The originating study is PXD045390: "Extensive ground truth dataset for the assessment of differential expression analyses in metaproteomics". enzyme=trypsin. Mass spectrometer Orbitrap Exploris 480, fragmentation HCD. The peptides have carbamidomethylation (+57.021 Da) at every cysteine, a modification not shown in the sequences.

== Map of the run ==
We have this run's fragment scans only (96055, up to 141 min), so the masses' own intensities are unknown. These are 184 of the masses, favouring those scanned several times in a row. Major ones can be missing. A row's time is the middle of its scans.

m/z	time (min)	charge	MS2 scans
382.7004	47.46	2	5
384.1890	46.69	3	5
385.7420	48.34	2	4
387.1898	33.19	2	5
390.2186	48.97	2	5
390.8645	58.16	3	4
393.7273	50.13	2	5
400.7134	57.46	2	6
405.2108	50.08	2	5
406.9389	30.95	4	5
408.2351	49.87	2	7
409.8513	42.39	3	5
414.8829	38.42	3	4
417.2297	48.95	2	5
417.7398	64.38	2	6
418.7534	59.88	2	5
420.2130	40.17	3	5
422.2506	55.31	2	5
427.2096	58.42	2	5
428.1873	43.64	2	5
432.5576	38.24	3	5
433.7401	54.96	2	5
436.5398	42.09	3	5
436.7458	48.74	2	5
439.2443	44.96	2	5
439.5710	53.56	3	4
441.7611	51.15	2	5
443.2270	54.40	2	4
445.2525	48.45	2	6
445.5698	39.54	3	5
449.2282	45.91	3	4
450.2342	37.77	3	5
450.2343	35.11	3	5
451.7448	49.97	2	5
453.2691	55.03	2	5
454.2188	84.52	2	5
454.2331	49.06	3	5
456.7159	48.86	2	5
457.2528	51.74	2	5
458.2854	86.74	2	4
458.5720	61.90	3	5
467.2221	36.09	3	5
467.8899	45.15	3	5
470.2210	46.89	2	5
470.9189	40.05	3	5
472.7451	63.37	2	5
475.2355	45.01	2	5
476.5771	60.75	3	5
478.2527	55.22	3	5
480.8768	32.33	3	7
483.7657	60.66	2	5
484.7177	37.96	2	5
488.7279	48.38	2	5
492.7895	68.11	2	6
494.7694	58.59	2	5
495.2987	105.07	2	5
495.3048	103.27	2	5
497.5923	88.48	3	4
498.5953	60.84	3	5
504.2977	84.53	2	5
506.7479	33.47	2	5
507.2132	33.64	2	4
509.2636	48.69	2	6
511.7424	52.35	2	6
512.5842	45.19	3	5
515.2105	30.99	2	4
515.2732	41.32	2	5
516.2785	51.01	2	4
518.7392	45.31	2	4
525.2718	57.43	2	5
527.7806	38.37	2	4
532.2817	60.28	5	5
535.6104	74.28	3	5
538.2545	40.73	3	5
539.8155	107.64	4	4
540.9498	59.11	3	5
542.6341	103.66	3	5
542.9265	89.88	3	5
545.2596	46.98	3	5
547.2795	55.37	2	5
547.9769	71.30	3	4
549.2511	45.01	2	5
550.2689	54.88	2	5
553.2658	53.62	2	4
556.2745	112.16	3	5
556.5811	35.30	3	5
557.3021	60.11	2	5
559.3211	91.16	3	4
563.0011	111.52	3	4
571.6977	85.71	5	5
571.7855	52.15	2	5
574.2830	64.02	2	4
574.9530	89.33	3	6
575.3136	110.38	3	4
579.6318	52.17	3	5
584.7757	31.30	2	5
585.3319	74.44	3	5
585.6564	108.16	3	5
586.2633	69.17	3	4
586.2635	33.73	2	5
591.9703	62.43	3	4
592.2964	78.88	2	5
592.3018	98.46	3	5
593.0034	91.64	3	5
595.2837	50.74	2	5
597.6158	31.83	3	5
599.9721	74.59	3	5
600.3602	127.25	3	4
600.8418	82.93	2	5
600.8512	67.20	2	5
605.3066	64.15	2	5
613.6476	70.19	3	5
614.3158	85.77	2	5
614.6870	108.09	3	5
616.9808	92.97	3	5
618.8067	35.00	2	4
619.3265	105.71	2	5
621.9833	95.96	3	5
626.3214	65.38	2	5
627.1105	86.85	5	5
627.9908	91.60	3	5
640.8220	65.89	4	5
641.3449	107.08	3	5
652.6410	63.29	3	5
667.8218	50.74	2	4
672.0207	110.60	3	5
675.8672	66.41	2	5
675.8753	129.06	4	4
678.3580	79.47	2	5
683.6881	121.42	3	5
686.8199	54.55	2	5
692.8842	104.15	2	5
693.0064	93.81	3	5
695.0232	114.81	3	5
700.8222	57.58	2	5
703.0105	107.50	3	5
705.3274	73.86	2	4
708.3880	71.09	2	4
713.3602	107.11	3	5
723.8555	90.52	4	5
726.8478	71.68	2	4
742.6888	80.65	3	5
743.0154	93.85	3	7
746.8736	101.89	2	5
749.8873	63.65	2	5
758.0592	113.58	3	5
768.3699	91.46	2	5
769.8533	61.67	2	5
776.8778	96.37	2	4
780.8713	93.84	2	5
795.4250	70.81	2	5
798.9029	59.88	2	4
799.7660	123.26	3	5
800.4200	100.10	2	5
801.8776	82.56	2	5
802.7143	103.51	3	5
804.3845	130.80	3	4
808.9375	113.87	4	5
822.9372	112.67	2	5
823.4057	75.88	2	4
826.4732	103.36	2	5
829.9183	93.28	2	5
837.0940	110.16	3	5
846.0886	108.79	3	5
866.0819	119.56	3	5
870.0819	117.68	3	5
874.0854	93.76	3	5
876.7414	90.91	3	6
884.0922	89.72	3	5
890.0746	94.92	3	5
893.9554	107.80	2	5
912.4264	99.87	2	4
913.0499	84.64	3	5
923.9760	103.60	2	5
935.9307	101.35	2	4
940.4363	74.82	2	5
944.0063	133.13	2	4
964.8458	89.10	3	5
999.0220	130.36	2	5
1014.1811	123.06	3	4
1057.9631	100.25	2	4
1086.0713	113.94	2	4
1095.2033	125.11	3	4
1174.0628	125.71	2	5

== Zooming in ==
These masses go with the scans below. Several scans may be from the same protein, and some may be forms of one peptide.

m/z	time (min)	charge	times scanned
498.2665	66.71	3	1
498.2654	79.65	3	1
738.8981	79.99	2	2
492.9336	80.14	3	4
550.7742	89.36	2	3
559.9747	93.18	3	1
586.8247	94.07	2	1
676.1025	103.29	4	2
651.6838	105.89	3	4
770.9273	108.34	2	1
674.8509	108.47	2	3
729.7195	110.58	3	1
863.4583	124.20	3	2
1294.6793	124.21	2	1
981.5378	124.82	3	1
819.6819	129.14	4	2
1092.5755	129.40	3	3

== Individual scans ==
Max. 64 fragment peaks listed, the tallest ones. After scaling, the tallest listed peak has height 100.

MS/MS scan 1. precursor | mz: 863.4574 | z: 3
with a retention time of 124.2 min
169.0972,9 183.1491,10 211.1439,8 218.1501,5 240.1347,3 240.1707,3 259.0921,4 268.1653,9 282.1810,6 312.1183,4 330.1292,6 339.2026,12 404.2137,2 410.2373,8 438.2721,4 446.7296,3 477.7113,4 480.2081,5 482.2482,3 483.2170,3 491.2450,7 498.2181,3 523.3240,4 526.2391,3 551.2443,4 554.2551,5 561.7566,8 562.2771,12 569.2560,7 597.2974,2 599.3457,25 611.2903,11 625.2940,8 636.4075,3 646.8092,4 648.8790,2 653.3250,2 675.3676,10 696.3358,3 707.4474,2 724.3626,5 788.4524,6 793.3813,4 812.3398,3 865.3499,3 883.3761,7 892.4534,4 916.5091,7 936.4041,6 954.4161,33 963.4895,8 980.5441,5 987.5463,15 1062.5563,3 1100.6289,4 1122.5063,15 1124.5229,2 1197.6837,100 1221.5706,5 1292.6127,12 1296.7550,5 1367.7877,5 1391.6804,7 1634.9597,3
Fragment annotation:
int. AP	169.0972
int. PI-CO	183.1491
int. PI	211.1439
y2	218.1501
int. APA	240.1347
b2	259.0921
int. PAV	268.1653
int. PIA	282.1810
b3-H2O	312.1183
b3	330.1292
int. APAV	339.2026
y4	404.2137
int. PIAQ	410.2373
int. PAVAV	438.2721
b5-H2O	480.2081
int. PAAGGE	483.2170
y5	491.2450
b5	498.2181
int. PIAQL	523.3240
b6-H2O	551.2443
y6	562.2771
b6	569.2560
y12 2+	599.3457
int. PIAQLL	636.4075
y13 2+	648.8790
y7	675.3676
y8	788.4524
b9	812.3398
b10	883.3761
y9	916.5091
b11-H2O	936.4041
b11	954.4161
y10	987.5463
y11	1100.6289
b13	1122.5063
y12	1197.6837
b14	1221.5706
b15	1292.6127
y13	1296.7550
y14	1367.7877
b16	1391.6804
y17	1634.9597
Peptide call: EEAPAAGGEAAPAVAVPIAQLLASADAK
Probability: 0.99
Other possibilities: none close

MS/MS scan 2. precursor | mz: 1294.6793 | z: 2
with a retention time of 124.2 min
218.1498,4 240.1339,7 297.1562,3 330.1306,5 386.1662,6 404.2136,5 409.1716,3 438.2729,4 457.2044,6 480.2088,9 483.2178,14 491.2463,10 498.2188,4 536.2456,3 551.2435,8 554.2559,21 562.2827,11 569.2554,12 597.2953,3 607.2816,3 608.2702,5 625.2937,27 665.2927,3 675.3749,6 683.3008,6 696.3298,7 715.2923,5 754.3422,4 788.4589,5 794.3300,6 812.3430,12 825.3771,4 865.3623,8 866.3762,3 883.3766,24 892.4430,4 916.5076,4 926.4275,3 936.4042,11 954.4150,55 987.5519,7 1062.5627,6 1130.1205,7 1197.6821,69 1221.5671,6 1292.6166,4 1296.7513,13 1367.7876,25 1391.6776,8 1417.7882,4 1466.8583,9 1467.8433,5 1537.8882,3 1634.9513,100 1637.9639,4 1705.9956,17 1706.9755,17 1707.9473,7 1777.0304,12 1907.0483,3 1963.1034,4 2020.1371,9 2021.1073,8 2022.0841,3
The same neutral mass as scan 1, in a different charge state and at about the same time. Recurring here: that scan's y7, y8, y9, y10, y12, y13, y14 and y17.
Fragment annotation:
y2	218.1498
int. APA	240.1339
int. PAAG	297.1562
b3	330.1306
y4	404.2136
b4-H2O	409.1716
int. PAVAV	438.2729
b5-H2O	480.2088
int. PAAGGE	483.2178
y5	491.2463
b5	498.2188
b6-H2O	551.2435
y6	562.2827
b6	569.2554
b7-H2O	608.2702
b8-H2O	665.2927
y7	675.3749
b8	683.3008
y8	788.4589
b9-H2O	794.3300
b9	812.3430
b10-H2O	865.3623
b10	883.3766
y9	916.5076
a11	926.4275
b11-H2O	936.4042
b11	954.4150
y10	987.5519
y25 2+	1130.1205
y12	1197.6821
b14	1221.5671
b15	1292.6166
y13	1296.7513
y14	1367.7876
b16	1391.6776
y15	1466.8583
y16	1537.8882
y17	1634.9513
y18	1705.9956
y19	1777.0304
y21	1963.1034
Peptide call: EEAPAAGGEAAPAVAVPIAQLLASADAK
Probability: 0.99
Other possibilities: none close

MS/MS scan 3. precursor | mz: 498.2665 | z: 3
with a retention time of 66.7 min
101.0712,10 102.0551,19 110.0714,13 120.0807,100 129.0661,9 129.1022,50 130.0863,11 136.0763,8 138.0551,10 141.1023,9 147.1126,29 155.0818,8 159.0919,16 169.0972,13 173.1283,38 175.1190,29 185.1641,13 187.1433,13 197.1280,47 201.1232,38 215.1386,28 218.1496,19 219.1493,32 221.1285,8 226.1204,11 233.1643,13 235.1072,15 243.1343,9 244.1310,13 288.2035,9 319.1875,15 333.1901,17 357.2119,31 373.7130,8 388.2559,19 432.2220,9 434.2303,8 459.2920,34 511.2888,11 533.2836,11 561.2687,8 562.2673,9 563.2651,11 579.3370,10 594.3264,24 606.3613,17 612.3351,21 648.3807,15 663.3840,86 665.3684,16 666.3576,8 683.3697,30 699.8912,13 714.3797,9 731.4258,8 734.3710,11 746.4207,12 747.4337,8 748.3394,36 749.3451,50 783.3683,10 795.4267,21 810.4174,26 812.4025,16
Fragment annotation:
int. AG-CO	101.0712
imm F	120.0807
int. AG	129.0661
y1-H2O	129.1022
y1-NH3	130.0863
y1	147.1126
int. PG	155.0818
y2-NH3	201.1232
y2	218.1496
b2-H2O	226.1204
b2	244.1310
b3	357.2119
y4	388.2559
y5	459.2920
b5	511.2888
b6-H2O	594.3264
y6	606.3613
b6	612.3351
y7	663.3840
b7-H2O	665.3684
b7	683.3697
y8-CH4SO	746.4207
y8	810.4174
b8-H2O	812.4025
Peptide call: KDIPGTAM[Oxidation]GFAGLAK
Probability: 0.99
Other possibilities: none close

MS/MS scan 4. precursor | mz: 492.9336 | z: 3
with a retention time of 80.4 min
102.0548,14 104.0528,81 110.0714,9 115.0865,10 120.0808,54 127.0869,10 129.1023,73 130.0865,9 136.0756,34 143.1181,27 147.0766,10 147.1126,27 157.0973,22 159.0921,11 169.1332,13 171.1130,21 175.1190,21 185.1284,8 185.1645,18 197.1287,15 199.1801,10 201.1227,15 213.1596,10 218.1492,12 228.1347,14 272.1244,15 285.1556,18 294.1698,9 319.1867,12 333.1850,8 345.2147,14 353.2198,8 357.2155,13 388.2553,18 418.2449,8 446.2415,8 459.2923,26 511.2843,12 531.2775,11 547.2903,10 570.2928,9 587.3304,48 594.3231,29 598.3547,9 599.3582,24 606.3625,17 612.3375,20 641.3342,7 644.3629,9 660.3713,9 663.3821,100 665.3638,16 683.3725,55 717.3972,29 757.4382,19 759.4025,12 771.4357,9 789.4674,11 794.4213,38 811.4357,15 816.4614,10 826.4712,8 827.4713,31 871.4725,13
Against scan 3, the neutral mass is about 16.00 Da lighter. The peaks in common include that scan's b6, b7, y1, y2, y4, y5, y6 and y7. Shifted by that mass: scan 3's y8 to 794.4213.
Fragment annotation:
imm M	104.0528
imm F	120.0808
y1-H2O	129.1023
y1-NH3	130.0865
y1	147.1126
int. LA	185.1284
y2-NH3	201.1227
y2	218.1492
b7-H2O 2+	333.1850
b3	357.2155
y4	388.2553
y5	459.2923
b5	511.2843
b6-H2O	594.3231
y6	606.3625
b6	612.3375
y7	663.3821
b7-H2O	665.3638
b7	683.3725
y8	794.4213
Peptide call: KDIPGTAMGFAGLAK
Probability: 0.99
Other possibilities: none close
Probable co-eluting peptide: GLVGIAMPTK/2 at m/z 493.79, with b2 171.1130, y3 345.2147, y5 547.2903, y6 660.3713, y7 717.3972, y8 816.4614

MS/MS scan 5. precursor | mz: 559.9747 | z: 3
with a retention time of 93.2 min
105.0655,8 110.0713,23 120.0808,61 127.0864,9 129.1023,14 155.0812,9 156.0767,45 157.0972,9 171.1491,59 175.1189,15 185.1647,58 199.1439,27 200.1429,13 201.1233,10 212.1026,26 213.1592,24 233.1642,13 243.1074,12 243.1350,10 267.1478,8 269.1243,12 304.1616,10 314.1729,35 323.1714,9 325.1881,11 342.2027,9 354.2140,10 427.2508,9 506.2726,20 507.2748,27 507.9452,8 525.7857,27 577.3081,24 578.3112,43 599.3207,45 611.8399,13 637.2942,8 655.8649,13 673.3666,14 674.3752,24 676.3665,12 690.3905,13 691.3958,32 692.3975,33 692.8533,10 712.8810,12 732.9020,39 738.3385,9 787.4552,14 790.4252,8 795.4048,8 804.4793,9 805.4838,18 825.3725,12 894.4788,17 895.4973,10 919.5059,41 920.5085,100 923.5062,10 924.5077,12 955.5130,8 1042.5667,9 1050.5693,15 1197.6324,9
Fragment annotation:
imm H	110.0713
imm F	120.0808
a2	129.1023
y1	156.0767
b2	157.0972
y2	243.1074
int. GPN	269.1243
int. VVD	314.1729
int. PNL	325.1881
y5-H2O	506.2726
y14 3+	507.9452
y10 2+	525.7857
y11 2+	599.3207
y12 2+	655.8649
b13-NH3 2+	674.3752
y13 2+	712.8810
y7	795.4048
y8	894.4788
y10	1050.5693
y11	1197.6324
Peptide call: VGPNLFGVVDRPIASH
Probability: 0.99
Other possibilities: none close

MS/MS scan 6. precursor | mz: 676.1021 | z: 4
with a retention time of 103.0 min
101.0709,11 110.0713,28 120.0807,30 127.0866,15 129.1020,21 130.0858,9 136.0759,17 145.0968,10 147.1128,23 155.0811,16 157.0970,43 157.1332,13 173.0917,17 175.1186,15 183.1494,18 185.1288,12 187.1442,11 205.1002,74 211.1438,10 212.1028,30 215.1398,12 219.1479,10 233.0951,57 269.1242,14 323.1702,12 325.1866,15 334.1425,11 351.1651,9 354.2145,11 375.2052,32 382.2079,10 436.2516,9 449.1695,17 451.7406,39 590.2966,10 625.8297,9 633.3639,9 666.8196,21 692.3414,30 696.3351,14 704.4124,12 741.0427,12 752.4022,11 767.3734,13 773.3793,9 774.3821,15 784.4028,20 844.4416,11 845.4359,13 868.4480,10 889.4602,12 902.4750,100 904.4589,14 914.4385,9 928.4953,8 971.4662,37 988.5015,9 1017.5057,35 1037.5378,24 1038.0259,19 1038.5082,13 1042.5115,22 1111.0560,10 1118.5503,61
Compared with scan 5, this peptide measures about 1023.48 Da heavier. Shared peaks include scan 5's b2. Shifted by that mass, divided by the ion's charge: that scan's y10 2+ to 1037.5378 (y20 2+ here), y11 2+ to 1111.0560 (y21 2+ here).
Fragment annotation:
imm H	110.0713
imm F	120.0807
a2	129.1020
y1-NH3	130.0858
imm Y	136.0759
y1	147.1128
b2	157.0970
int. GPN	269.1242
int. PNL	325.1866
b4-NH3	351.1651
y3	375.2052
int. GPNL	382.2079
y6	696.3351
y21 3+	741.0427
y7	767.3734
y15 2+	774.3821
y8	914.4385
y9	971.4662
y20 2+	1037.5378
y10	1042.5115
y21 2+	1111.0560
Peptide call: VGPNLFGVVDRPIASHAGFAYSAPMK
Probability: 0.90
Other possibilities: none close
Probable co-eluting peptide: TMTDPLGDMLTR/2 at m/z 675.82, with y1 175.1186, b2 233.0951, b3 334.1425, b4 449.1695, y6 692.3414, y8 902.4750, y9 1017.5057, y10 1118.5503

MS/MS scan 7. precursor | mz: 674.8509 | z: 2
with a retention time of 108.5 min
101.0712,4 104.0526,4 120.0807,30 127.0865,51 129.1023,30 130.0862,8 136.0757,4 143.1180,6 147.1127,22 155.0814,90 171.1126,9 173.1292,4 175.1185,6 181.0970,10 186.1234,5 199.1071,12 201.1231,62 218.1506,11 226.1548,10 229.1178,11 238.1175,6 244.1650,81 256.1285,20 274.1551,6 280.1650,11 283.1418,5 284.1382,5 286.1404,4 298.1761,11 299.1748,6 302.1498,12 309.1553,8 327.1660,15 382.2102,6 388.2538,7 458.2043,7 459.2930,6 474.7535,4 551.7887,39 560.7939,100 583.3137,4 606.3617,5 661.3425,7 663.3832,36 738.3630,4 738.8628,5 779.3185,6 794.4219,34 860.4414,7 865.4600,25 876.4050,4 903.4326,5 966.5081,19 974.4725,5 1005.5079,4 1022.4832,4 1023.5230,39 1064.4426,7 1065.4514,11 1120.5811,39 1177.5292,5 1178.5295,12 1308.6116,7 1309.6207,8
Against scan 4, this peptide measures about 128.09 Da lighter. Shared peaks include scan 4's y1, y2, y4, y5, y6, y7 and y8. Shifted by that mass: scan 4's b3 to 229.1178 (b2 here).
Fragment annotation:
imm M	104.0526
imm F	120.0807
int. PG-CO	127.0865
y1-H2O	129.1023
y1-NH3	130.0862
int. GL-CO	143.1180
y1	147.1127
int. PG	155.0814
int. GL	171.1126
a2	201.1231
y2	218.1506
b2	229.1178
int. PGT-H2O	238.1175
int. PGT	256.1285
a3	298.1761
int. PGTA	327.1660
y4	388.2538
int. PGTAM	458.2043
y5	459.2930
y10-H2O 2+	474.7535
y12-H2O 2+	551.7887
y12 2+	560.7939
y6	606.3617
y7	663.3832
y8	794.4219
y9	865.4600
y10	966.5081
y11-H2O	1005.5079
y11	1023.5230
y12	1120.5811
Peptide call: DIPGTAMGFAGLAK
Probability: 0.99
Other possibilities: none close

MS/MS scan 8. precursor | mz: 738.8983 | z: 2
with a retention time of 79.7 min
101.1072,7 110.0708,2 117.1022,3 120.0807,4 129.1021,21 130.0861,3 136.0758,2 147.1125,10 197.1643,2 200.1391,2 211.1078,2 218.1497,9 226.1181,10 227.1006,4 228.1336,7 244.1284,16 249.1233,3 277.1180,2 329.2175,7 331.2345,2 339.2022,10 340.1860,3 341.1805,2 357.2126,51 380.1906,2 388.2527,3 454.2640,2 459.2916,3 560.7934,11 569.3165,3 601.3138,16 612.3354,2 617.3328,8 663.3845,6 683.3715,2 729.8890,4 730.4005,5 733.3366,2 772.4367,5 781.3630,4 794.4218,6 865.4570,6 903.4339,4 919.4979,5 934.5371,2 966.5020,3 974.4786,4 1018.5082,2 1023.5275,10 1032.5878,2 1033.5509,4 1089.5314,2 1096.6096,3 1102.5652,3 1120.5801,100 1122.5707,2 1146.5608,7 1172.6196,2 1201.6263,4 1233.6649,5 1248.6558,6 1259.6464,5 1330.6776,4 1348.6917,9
The same neutral mass as scan 4, in a different charge state. Shared peaks include that scan's b6, b7, y1, y2, y4, y5, y7 and y8.
Fragment annotation:
a1	101.1072
imm F	120.0807
y1-H2O	129.1021
y1-NH3	130.0861
y1	147.1125
y2-H2O	200.1391
y2	218.1497
b2-H2O	226.1181
b2-NH3	227.1006
b2	244.1284
a3	329.2175
y3	331.2345
b3-H2O	339.2022
b3-NH3	340.1860
b3	357.2126
y4	388.2527
b4	454.2640
y5	459.2916
y12 2+	560.7934
b6	612.3354
y13 2+	617.3328
y7	663.3845
b7	683.3715
p-H2O 2+	729.8890
y8	794.4218
y9	865.4570
y10	966.5020
b10	1018.5082
y11	1023.5275
b11	1089.5314
y12-H2O	1102.5652
y12	1120.5801
b12	1146.5608
y13	1233.6649
b13	1259.6464
b14	1330.6776
y14	1348.6917
Peptide call: KDIPGTAMGFAGLAK
Probability: 0.99
Other possibilities: none close

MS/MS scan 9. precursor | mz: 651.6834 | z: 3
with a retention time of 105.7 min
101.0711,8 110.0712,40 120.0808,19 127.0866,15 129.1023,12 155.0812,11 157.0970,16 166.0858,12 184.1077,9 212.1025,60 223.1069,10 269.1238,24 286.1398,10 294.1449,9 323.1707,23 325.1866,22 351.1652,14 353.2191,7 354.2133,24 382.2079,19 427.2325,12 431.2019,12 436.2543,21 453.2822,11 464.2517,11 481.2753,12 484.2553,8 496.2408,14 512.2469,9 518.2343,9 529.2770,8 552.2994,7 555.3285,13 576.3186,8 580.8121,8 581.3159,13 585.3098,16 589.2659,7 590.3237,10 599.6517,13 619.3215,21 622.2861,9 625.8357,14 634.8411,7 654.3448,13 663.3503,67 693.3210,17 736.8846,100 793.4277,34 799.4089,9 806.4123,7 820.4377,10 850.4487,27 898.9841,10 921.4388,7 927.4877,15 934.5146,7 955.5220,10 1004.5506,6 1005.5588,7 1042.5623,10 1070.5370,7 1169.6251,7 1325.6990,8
Against scan 5, the neutral mass is about 275.13 Da heavier. The peaks in common include that scan's b2. Moved by the same mass, divided by the ion's charge: scan 5's y1 to 431.2019 (y4 here), y2 to 518.2343 (y5 here), y7 to 1070.5370 (y10 here), y10 to 1325.6990 (y13 here), y10 2+ to 663.3503 (y13 2+ here).
Fragment annotation:
imm H	110.0712
imm F	120.0808
int. GP-CO	127.0866
a2	129.1023
int. GP	155.0812
b2	157.0970
y1	166.0858
int. PN-CO	184.1077
int. PN	212.1025
y2	223.1069
int. GPN	269.1238
y3	294.1449
int. PNL	325.1866
b4-NH3	351.1652
int. GPNL	382.2079
y4	431.2019
a5	453.2822
b5-NH3	464.2517
b5	481.2753
y5	518.2343
int. PNLFG	529.2770
y11 2+	585.3098
y6	589.2659
y17 3+	599.6517
y12-H2O 2+	625.8357
y12 2+	634.8411
y13-H2O 2+	654.3448
y13 2+	663.3503
y14 2+	736.8846
y15 2+	793.4277
y8	799.4089
y16 2+	850.4487
y17 2+	898.9841
y18 2+	927.4877
y9	955.5220
y10	1070.5370
y13	1325.6990
Peptide call: VGPNLFGVVDRPIASHAGF
Probability: 0.99
Other possibilities: none close

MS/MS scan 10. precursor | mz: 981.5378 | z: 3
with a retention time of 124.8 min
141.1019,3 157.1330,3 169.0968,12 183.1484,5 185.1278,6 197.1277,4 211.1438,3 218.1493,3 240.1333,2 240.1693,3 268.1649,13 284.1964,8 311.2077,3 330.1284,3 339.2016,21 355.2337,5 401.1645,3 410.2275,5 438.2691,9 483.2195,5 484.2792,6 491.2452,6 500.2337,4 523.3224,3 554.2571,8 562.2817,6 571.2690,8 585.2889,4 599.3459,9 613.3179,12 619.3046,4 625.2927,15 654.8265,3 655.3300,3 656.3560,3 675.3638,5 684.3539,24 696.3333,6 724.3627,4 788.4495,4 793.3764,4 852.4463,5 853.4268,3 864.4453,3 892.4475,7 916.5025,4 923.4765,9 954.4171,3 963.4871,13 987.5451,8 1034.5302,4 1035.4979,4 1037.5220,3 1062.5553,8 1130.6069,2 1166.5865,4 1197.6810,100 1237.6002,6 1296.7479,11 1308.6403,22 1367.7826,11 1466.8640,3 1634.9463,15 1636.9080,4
Against scan 1, this peptide measures about 354.24 Da heavier. Shared peaks include scan 1's y8, y9, y10, y12, y12 2+, y13, y14 and y17. Shifted by that mass: that scan's b3 to 684.3539 (b7 here), b5 to 852.4463 (b9 here), b6 to 923.4765 (b10 here), b10 to 1237.6002 (b14 here), b11 to 1308.6403 (b15 here).
Fragment annotation:
int. AP-CO	141.1019
a2	157.1330
int. AP	169.0968
int. PI-CO	183.1484
b2	185.1278
int. VP	197.1277
int. PI	211.1438
y2	218.1493
int. APA	240.1333
int. PAV	268.1649
b3	284.1964
int. AEE	330.1284
int. APAV	339.2016
b4	355.2337
int. AEEA	401.1645
int. PAVAV	438.2691
int. PAAGGE	483.2195
b5	484.2792
y5	491.2452
int. PIAQL	523.3224
y6	562.2817
y12 2+	599.3459
b6	613.3179
a7	656.3560
y7	675.3638
b7	684.3539
y8	788.4495
b9	852.4463
y9	916.5025
b10	923.4765
y10	987.5451
b12	1037.5220
y12	1197.6810
b14	1237.6002
y13	1296.7479
b15	1308.6403
y14	1367.7826
y15	1466.8640
y17	1634.9463
Peptide call: AIVAEEAPAAGGEAAPAVAVPIAQLLASADAK
Probability: 0.99
Other possibilities: none close

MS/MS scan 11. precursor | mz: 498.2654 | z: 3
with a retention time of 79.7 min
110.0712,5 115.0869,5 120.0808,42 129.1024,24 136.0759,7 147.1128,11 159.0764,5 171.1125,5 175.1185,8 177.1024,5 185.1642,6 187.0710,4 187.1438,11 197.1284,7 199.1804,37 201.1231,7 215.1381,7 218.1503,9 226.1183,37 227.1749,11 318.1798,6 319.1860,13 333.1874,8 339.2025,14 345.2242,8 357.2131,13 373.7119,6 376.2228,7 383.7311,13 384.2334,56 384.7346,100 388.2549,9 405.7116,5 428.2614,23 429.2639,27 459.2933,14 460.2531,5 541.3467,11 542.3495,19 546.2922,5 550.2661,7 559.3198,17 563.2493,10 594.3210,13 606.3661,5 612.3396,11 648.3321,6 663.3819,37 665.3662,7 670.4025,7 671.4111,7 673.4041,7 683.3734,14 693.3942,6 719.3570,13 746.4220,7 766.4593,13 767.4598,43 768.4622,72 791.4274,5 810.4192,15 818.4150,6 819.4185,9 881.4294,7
Same precursor as scan 3, but 13 min later. The peaks in common include that scan's b7, y1, y2, y4, y5, y6, y7 and y8.
Fragment annotation:
imm F	120.0808
y1-H2O	129.1024
y1	147.1128
y2-NH3	201.1231
y2	218.1503
b2-H2O	226.1183
b7-H2O 2+	333.1874
b3-H2O	339.2025
b3	357.2131
y8-CH4SO 2+	373.7119
y4	388.2549
y8 2+	405.7116
y5	459.2933
b6-H2O	594.3210
y6	606.3661
b6	612.3396
y7	663.3819
b7-H2O	665.3662
b7	683.3734
y8-CH4SO	746.4220
y8	810.4192
Peptide call: KDIPGTAM[Oxidation]GFAGLAK
Probability: 0.99
Other possibilities: none close
Probable co-eluting peptide: RVEYGNVIVDLGR/3 at m/z 497.27, with y1 175.1185, y3 345.2242, y4 460.2531, y5 559.3198, b7 818.4150

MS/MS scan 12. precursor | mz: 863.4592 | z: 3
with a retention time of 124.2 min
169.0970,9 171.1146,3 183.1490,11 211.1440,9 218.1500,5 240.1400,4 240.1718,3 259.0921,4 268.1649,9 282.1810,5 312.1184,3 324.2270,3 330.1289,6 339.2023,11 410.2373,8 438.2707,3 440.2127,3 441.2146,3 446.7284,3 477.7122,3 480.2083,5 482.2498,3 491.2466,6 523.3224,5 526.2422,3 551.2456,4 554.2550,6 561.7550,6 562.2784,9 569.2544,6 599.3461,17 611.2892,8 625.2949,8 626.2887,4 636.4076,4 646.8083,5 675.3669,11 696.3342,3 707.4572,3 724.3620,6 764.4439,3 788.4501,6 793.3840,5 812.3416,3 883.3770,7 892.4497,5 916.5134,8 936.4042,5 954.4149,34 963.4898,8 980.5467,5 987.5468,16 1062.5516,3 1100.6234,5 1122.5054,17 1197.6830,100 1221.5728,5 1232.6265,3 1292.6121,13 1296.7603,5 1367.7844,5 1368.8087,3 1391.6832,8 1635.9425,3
The same precursor as scan 1 and at about the same time. The peaks in common include scan 1's y8, y9, y10, y11, y12, y12 2+, y13 and y14.
Fragment annotation:
int. AP	169.0970
int. AV	171.1146
int. PI-CO	183.1490
int. PI	211.1440
y2	218.1500
b2	259.0921
int. PAV	268.1649
int. PIA	282.1810
b3-H2O	312.1184
b3	330.1289
int. APAV	339.2023
int. PIAQ	410.2373
int. PAVAV	438.2707
b5-H2O	480.2083
y5	491.2466
int. PIAQL	523.3224
b6-H2O	551.2456
y6	562.2784
b6	569.2544
y12 2+	599.3461
int. PIAQLL	636.4076
y7	675.3669
y8	788.4501
b9	812.3416
b10	883.3770
y9	916.5134
b11-H2O	936.4042
b11	954.4149
y10	987.5468
y11	1100.6234
b13	1122.5054
y12	1197.6830
b14	1221.5728
b15	1292.6121
y13	1296.7603
y14	1367.7844
b16	1391.6832
Peptide call: EEAPAAGGEAAPAVAVPIAQLLASADAK
Probability: 0.99
Other possibilities: none close

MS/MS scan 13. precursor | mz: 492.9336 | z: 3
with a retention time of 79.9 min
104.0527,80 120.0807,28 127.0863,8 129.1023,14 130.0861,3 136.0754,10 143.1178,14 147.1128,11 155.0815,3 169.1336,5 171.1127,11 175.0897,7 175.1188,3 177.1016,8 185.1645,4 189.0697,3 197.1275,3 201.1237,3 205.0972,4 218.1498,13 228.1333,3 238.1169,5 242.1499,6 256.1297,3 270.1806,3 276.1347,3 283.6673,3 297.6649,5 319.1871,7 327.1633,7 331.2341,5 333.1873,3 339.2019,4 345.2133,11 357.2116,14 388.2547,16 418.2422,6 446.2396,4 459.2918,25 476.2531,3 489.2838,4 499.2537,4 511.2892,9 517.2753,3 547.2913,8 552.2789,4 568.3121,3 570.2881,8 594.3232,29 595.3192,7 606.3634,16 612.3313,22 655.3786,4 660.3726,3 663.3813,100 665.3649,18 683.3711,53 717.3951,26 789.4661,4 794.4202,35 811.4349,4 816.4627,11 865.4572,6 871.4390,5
Same precursor as scan 4 and at about the same time. Recurring here: scan 4's b7, y1, y2, y4, y5, y6, y7 and y8.
Fragment annotation:
imm M	104.0527
imm F	120.0807
int. PG-CO	127.0863
y1-H2O	129.1023
y1-NH3	130.0861
y1	147.1128
int. PG	155.0815
int. GF-CO	177.1016
int. MG	189.0697
y2-NH3	201.1237
int. GF	205.0972
y2	218.1498
int. PGT-H2O	238.1169
int. AGL	242.1499
int. PGT	256.1297
int. GFA	276.1347
b6-H2O 2+	297.6649
int. PGTA	327.1633
y3	331.2341
b7-H2O 2+	333.1873
b3-H2O	339.2019
b3	357.2116
y4	388.2547
y5	459.2918
b5	511.2892
y12-NH3 2+	552.2789
b6-H2O	594.3232
y6	606.3634
b6	612.3313
a7	655.3786
y7	663.3813
b7-H2O	665.3649
b7	683.3711
y8	794.4202
y9	865.4572
b9	871.4390
Peptide call: KDIPGTAMGFAGLAK
Probability: 0.99
Other possibilities: none close
Probable co-eluting peptide: GLVGIAMPTK/2 at m/z 493.79, with b2 171.1127, b3 270.1806, y3 345.2133, y4 476.2531, y5 547.2913, y6 660.3726, y7 717.3951, y8 816.4627

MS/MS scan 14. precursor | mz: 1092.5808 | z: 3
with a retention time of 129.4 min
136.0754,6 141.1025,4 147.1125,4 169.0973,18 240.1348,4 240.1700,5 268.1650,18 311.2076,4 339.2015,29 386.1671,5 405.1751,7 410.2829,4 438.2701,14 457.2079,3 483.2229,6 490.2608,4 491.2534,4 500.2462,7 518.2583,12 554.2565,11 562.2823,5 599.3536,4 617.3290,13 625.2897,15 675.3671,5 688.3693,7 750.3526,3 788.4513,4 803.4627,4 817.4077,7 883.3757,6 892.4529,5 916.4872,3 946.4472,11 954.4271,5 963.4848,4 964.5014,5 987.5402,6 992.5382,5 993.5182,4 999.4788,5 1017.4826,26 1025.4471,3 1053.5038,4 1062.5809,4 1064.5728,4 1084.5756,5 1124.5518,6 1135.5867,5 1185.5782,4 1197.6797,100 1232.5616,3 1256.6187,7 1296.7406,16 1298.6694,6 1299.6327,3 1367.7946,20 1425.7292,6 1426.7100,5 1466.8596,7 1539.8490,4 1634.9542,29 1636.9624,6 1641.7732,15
Relative to scan 10, the neutral mass is about 333.13 Da heavier. Shared peaks include that scan's y8, y10, y12, y12 2+, y13, y14, y15 and y17. Moved by the same mass: scan 10's b2 to 518.2583 (b5 here), b3 to 617.3290 (b6 here), b4 to 688.3693 (b7 here), b5 to 817.4077 (b8 here), b6 to 946.4472 (b9 here).
Fragment annotation:
int. AP-CO	141.1025
y1	147.1125
int. AP	169.0973
int. APA	240.1348
int. PAV	268.1650
int. APAV	339.2015
b4	405.1751
int. PAVAV	438.2701
int. PAAGGE	483.2229
y5	491.2534
b5-H2O	500.2462
b5	518.2583
y6	562.2823
y12 2+	599.3536
b6	617.3290
y7	675.3671
b7	688.3693
y8	788.4513
b8	817.4077
b9	946.4472
y10	987.5402
b10-H2O	999.4788
b10	1017.4826
b12	1185.5782
y12	1197.6797
b13	1256.6187
y13	1296.7406
y14	1367.7946
y15	1466.8596
y17	1634.9542
b18	1641.7732
Peptide call: EGFAIVAEEAPAAGGEAAPAVAVPIAQLLASADAK
Probability: 0.98
Other possibilities: none close

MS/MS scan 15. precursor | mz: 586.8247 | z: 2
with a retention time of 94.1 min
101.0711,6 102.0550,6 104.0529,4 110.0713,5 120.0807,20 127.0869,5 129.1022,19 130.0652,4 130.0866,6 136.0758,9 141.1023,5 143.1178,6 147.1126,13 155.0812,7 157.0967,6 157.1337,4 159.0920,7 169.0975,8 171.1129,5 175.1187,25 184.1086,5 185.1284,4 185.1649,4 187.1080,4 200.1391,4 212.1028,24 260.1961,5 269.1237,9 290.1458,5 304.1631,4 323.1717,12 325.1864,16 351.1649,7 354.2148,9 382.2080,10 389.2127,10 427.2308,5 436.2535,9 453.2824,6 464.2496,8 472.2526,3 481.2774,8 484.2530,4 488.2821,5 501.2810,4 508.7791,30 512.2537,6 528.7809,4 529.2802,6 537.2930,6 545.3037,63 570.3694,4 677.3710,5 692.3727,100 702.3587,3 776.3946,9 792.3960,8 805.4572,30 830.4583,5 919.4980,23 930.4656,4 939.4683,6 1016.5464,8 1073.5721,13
Compared with scan 5, this peptide measures about 505.27 Da lighter. Recurring here: scan 5's b2. Moved by the same mass: scan 5's y7 to 290.1458 (y2 here), y8 to 389.2127 (y3 here), y10 to 545.3037 (y5 here), y11 to 692.3727 (y6 here).
Fragment annotation:
imm F	120.0807
int. GP-CO	127.0869
a2	129.1022
int. GP	155.0812
b2	157.0967
y1	175.1187
int. PN-CO	184.1086
int. PN	212.1028
int. GPN	269.1237
y2	290.1458
int. FGV	304.1631
int. PNL	325.1864
b4-NH3	351.1649
int. GPNL	382.2080
y3	389.2127
a5	453.2824
b5-NH3	464.2496
int. PNLF	472.2526
b5	481.2774
y4	488.2821
y9 2+	508.7791
y10-NH3 2+	528.7809
int. PNLFG	529.2802
y10 2+	537.2930
y5	545.3037
y6	692.3727
y7	805.4572
y8	919.4980
y9	1016.5464
y10	1073.5721
Peptide call: VGPNLFGVVDR
Probability: 0.99
Other possibilities: none close

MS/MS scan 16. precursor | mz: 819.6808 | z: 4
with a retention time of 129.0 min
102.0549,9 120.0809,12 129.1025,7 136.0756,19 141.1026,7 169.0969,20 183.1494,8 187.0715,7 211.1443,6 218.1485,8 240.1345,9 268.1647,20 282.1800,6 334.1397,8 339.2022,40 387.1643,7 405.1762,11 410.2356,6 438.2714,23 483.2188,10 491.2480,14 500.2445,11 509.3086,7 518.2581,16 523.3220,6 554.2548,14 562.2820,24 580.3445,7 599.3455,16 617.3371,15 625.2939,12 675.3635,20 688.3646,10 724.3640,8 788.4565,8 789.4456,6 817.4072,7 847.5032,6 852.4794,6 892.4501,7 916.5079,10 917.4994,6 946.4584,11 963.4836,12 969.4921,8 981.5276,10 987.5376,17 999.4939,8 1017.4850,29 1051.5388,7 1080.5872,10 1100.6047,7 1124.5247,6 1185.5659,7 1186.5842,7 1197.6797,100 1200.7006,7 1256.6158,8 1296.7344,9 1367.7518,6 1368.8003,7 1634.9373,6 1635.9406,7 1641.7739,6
The same neutral mass as scan 14, in a different charge state and at about the same time. Shared peaks include that scan's y6, y7, y8, y10, y12, y12 2+, y13 and y17.
Fragment annotation:
a1	102.0549
imm F	120.0809
y1-H2O	129.1025
int. AP-CO	141.1026
int. AP	169.0969
int. PI-CO	183.1494
b2	187.0715
int. PI	211.1443
y2	218.1485
int. APA	240.1345
int. PAV	268.1647
int. PIA	282.1800
b3	334.1397
int. APAV	339.2022
b4-H2O	387.1643
b4	405.1762
int. PIAQ	410.2356
int. PAVAV	438.2714
int. PAAGGE	483.2188
y5	491.2480
b5-H2O	500.2445
b5	518.2581
int. PIAQL	523.3220
y6	562.2820
y12 2+	599.3455
b6	617.3371
y7	675.3635
b7	688.3646
y8	788.4565
b8	817.4072
y9	916.5079
b9	946.4584
y10	987.5376
b10-H2O	999.4939
b10	1017.4850
b12	1185.5659
y12	1197.6797
b13	1256.6158
y13	1296.7344
y17	1634.9373
y17 13C	1635.9406
b18	1641.7739
Peptide call: EGFAIVAEEAPAAGGEAAPAVAVPIAQLLASADAK
Probability: 0.99
Other possibilities: none close

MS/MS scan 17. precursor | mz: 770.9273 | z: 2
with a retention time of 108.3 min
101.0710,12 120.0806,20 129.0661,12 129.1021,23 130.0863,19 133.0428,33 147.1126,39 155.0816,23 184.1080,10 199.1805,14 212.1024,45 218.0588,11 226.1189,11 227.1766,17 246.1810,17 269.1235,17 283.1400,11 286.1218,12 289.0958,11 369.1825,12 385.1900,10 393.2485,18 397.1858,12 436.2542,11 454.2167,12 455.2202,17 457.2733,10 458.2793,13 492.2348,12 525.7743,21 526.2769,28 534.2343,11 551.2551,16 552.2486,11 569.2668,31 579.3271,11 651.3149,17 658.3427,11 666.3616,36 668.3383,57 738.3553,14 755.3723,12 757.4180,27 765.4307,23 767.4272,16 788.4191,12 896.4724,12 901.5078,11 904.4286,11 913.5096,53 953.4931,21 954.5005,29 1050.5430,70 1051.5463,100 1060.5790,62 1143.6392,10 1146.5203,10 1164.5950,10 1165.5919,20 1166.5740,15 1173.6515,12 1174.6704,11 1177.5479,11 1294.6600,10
Compared with scan 5, the neutral mass is about 137.06 Da lighter. Moved by the same mass: that scan's y7 to 658.3427 (y6 here), y8 to 757.4180 (y7 here), y10 to 913.5096 (y9 here), y11 to 1060.5790 (y10 here).
Fragment annotation:
imm F	120.0806
a2	129.1021
int. GPN	269.1235
y6	658.3427
b7-NH3	668.3383
y7	757.4180
y9-NH3	896.4724
y9	913.5096
y10	1060.5790
y11	1173.6515
Peptide call: VGPNLFGVVDRPIAS
Probability: 0.85
Other possibilities: none close

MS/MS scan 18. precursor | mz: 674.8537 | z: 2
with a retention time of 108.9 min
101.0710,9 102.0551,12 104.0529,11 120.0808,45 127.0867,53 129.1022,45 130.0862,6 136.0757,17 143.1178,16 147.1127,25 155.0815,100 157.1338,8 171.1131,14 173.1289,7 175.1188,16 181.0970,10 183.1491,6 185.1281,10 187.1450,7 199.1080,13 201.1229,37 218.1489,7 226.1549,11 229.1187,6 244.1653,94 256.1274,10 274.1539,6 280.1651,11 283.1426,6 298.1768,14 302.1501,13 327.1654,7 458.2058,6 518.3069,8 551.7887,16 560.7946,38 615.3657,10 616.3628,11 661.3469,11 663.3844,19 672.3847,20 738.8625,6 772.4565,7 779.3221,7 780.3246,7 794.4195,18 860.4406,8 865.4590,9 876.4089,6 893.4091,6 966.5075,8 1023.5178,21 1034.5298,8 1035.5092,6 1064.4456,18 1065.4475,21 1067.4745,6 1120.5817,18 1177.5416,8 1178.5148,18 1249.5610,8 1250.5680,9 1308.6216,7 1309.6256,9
Same precursor as scan 7 and at about the same time. The peaks in common include scan 7's y2, y7, y8, y9, y10, y11, y12 and y12 2+.
Fragment annotation:
imm M	104.0529
imm F	120.0808
y1-H2O	129.1022
y1-NH3	130.0862
y1	147.1127
a2	201.1229
y2	218.1489
b2	229.1187
int. PGT	256.1274
a3	298.1768
int. PGTA	327.1654
int. PGTAM	458.2058
y12-H2O 2+	551.7887
y12 2+	560.7946
y7	663.3844
y8	794.4195
y9	865.4590
y10	966.5075
y11	1023.5178
y12	1120.5817
Peptide call: DIPGTAMGFAGLAK
Probability: 0.99
Other possibilities: none close

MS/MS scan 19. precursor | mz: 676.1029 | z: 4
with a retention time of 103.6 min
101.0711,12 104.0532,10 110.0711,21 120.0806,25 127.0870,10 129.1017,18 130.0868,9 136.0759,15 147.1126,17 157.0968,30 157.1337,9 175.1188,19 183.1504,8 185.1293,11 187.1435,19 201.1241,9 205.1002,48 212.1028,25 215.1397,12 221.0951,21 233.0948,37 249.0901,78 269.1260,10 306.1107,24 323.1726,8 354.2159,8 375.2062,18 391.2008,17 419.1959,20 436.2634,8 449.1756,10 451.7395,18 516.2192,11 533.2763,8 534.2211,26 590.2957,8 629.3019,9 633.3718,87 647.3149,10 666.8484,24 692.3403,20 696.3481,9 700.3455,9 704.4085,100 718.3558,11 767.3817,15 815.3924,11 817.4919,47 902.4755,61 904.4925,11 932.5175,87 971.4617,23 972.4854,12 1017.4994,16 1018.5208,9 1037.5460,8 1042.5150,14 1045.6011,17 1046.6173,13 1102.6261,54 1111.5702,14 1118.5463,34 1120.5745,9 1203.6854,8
The same precursor as scan 6. The peaks in common include scan 6's b2, y1, y3, y6, y7, y9, y10 and y20 2+.
Fragment annotation:
imm M	104.0532
imm H	110.0711
imm F	120.0806
a2	129.1017
y1-NH3	130.0868
imm Y	136.0759
y1	147.1126
b2	157.0968
y3	375.2062
y5	533.2763
y11 2+	590.2957
y6	696.3481
y7	767.3817
y9	971.4617
y20 2+	1037.5460
y10	1042.5150
Peptide call: VGPNLFGVVDRPIASHAGFAYSAPMK
Probability: 0.90
Other possibilities: none close

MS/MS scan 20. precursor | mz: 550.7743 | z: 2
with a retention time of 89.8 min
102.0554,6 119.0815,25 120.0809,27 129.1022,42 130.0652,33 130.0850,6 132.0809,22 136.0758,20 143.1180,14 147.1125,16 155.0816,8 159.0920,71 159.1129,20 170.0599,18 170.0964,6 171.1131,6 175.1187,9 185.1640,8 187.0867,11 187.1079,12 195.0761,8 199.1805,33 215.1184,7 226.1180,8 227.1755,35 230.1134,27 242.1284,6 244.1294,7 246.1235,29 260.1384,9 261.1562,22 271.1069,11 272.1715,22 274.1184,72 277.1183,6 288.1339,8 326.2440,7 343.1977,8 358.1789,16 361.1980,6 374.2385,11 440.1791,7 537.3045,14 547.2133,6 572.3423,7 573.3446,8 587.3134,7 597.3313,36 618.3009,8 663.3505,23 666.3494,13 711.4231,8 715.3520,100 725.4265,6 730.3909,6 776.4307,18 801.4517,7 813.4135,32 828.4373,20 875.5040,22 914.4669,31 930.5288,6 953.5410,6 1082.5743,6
Fragment annotation:
imm E	102.0554
imm F	120.0809
y1-H2O	129.1022
y1-NH3	130.0850
imm Y	136.0758
y1	147.1125
imm W	159.0920
y2-NH3	244.1294
a2	260.1384
y2	261.1562
b2	288.1339
y3	374.2385
int. FEY	440.1791
y4	537.3045
y5	666.3494
y6	813.4135
y7	914.4669
Peptide call: WTFEYLNK
Probability: 0.99
Other possibilities: none close
Probable co-eluting peptide: TQLILEDLKPVEPR/3 at m/z 550.98, with y1 175.1187, b2 230.1134, y2 272.1715, b3 343.1977, y5 597.3313, y6 725.4265, y8 953.5410

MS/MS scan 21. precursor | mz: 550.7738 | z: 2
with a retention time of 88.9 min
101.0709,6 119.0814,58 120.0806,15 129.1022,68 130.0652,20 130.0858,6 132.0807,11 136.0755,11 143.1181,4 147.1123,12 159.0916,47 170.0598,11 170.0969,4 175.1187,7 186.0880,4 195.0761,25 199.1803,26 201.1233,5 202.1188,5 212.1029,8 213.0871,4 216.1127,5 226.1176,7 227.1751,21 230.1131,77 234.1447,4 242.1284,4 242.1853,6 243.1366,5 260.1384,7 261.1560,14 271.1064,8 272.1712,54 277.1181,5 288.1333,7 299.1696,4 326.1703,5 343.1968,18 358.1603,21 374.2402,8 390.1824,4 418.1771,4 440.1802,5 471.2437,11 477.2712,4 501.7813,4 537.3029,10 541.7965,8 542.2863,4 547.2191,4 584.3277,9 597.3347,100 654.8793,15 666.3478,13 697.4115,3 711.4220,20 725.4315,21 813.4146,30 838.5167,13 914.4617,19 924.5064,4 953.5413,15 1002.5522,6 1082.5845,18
The same precursor as scan 20. Recurring here: scan 20's b2, y1, y2, y3, y4, y5, y6 and y7.
Fragment annotation:
imm F	120.0806
y1-H2O	129.1022
y1-NH3	130.0858
imm Y	136.0755
y1	147.1123
imm W	159.0916
a2	260.1384
y2	261.1560
b2	288.1333
y3	374.2402
int. FEY	440.1802
y4	537.3029
y5	666.3478
y6	813.4146
y7	914.4617
Peptide call: WTFEYLNK
Probability: 0.99
Other possibilities: none close
Probable co-eluting peptide: TQLILEDLKPVEPR/3 at m/z 550.99, with y1 175.1187, b2 230.1131, y2 272.1712, b3 343.1968, y5 597.3347, y6 725.4315, y7 838.5167, y8 953.5413, y9 1082.5845

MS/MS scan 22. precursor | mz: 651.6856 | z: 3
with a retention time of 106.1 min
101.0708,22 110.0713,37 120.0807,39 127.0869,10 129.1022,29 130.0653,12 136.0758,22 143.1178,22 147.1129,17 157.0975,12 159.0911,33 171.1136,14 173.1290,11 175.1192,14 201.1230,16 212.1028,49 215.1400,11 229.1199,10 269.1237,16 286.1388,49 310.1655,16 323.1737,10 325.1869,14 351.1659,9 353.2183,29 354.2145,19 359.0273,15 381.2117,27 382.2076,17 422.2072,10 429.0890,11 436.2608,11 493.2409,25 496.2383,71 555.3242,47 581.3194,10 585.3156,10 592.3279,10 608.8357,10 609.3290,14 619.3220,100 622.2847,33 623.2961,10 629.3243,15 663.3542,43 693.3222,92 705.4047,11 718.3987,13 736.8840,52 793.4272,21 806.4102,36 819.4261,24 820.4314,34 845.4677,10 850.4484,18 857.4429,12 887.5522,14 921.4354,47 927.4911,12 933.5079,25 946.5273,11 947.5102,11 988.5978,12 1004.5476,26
Same precursor as scan 9 and at about the same time. Shared peaks include that scan's b2, y11 2+, y13 2+, y14 2+, y15 2+, y16 2+ and y18 2+.
Fragment annotation:
imm H	110.0713
imm F	120.0807
a2	129.1022
b2	157.0975
int. GPN	269.1237
y6-H2O 2+	286.1388
int. PNL	325.1869
b4-NH3	351.1659
int. GPNL	382.2076
y11 2+	585.3156
y13 2+	663.3542
b14 2+	718.3987
y14 2+	736.8840
y15 2+	793.4272
y16 2+	850.4484
b17-NH3 2+	857.4429
y18 2+	927.4911
Peptide call: VGPNLFGVVDRPIASHAGF
Probability: 0.90
Other possibilities: none close

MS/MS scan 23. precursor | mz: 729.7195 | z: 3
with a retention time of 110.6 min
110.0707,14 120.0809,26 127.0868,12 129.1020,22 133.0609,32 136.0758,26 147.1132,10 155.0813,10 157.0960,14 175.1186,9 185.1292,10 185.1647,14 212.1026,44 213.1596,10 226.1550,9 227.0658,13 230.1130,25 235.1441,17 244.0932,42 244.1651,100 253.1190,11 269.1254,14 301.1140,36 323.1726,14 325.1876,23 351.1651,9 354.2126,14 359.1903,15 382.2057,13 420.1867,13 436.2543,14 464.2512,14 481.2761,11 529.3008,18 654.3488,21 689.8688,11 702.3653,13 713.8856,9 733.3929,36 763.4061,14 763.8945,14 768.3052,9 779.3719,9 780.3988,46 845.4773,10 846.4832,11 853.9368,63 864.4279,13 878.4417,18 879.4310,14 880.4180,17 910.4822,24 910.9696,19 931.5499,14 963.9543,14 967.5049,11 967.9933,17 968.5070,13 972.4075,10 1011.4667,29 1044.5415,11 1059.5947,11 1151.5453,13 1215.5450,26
Compared with scan 22, the neutral mass is about 234.10 Da heavier. The peaks in common include scan 22's b2. Shifted by that mass, divided by the ion's charge: that scan's y11 2+ to 702.3653 (y13 2+ here), y13 2+ to 780.3988 (y15 2+ here), y14 2+ to 853.9368 (y16 2+ here), y15 2+ to 910.4822 (y17 2+ here), y16 2+ to 967.5049 (y18 2+ here).
Fragment annotation:
imm H	110.0707
imm F	120.0809
a2	129.1020
imm Y	136.0758
b2	157.0960
a3	226.1550
y2	253.1190
int. GPN	269.1254
int. PNL	325.1876
b4-NH3	351.1651
b5-NH3	464.2512
b5	481.2761
y13 2+	702.3653
y15 2+	780.3988
y16 2+	853.9368
y17 2+	910.4822
y18 2+	967.5049
y20 2+	1044.5415
Peptide call: VGPNLFGVVDRPIASHAGFAY
Probability: 0.90
Other possibilities: none close

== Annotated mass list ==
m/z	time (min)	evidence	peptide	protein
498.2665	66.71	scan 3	KDIPGTAM[Oxidation]GFAGLAK	cycM
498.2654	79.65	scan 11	KDIPGTAM[Oxidation]GFAGLAK	cycM
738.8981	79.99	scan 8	KDIPGTAMGFAGLAK	cycM
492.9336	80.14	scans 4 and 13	KDIPGTAMGFAGLAK	cycM
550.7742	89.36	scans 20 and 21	WTFEYLNK	cycM
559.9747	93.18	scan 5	VGPNLFGVVDRPIASH	cycM
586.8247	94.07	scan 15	VGPNLFGVVDR	cycM
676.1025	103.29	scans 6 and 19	VGPNLFGVVDRPIASHAGFAYSAPMK	cycM
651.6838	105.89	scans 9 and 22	VGPNLFGVVDRPIASHAGF	cycM
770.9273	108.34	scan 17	VGPNLFGVVDRPIAS	cycM
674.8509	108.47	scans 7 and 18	DIPGTAMGFAGLAK	cycM
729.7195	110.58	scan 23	VGPNLFGVVDRPIASHAGFAY	cycM
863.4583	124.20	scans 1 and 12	EEAPAAGGEAAPAVAVPIAQLLASADAK	cycM
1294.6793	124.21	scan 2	EEAPAAGGEAAPAVAVPIAQLLASADAK	cycM
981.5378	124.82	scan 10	AIVAEEAPAAGGEAAPAVAVPIAQLLASADAK	cycM
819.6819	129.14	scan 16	EGFAIVAEEAPAAGGEAAPAVAVPIAQLLASADAK	cycM
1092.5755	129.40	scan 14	EGFAIVAEEAPAAGGEAAPAVAVPIAQLLASADAK	cycM

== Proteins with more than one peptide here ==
- Scans 1, 2, 3, 4, 5, 6, 7, 8, 9, 10, 11, 12, 13, 14, 15, 16, 17, 18, 19, 20, 21, 22 and 23: 12 peptides of Memmbrane-bound cytochrome c (cycM, Q1MN22, Rhizobium johnstonii). These scans cover residues 38-72, 95-120, 130-137 and 144-158 of its 187 residues.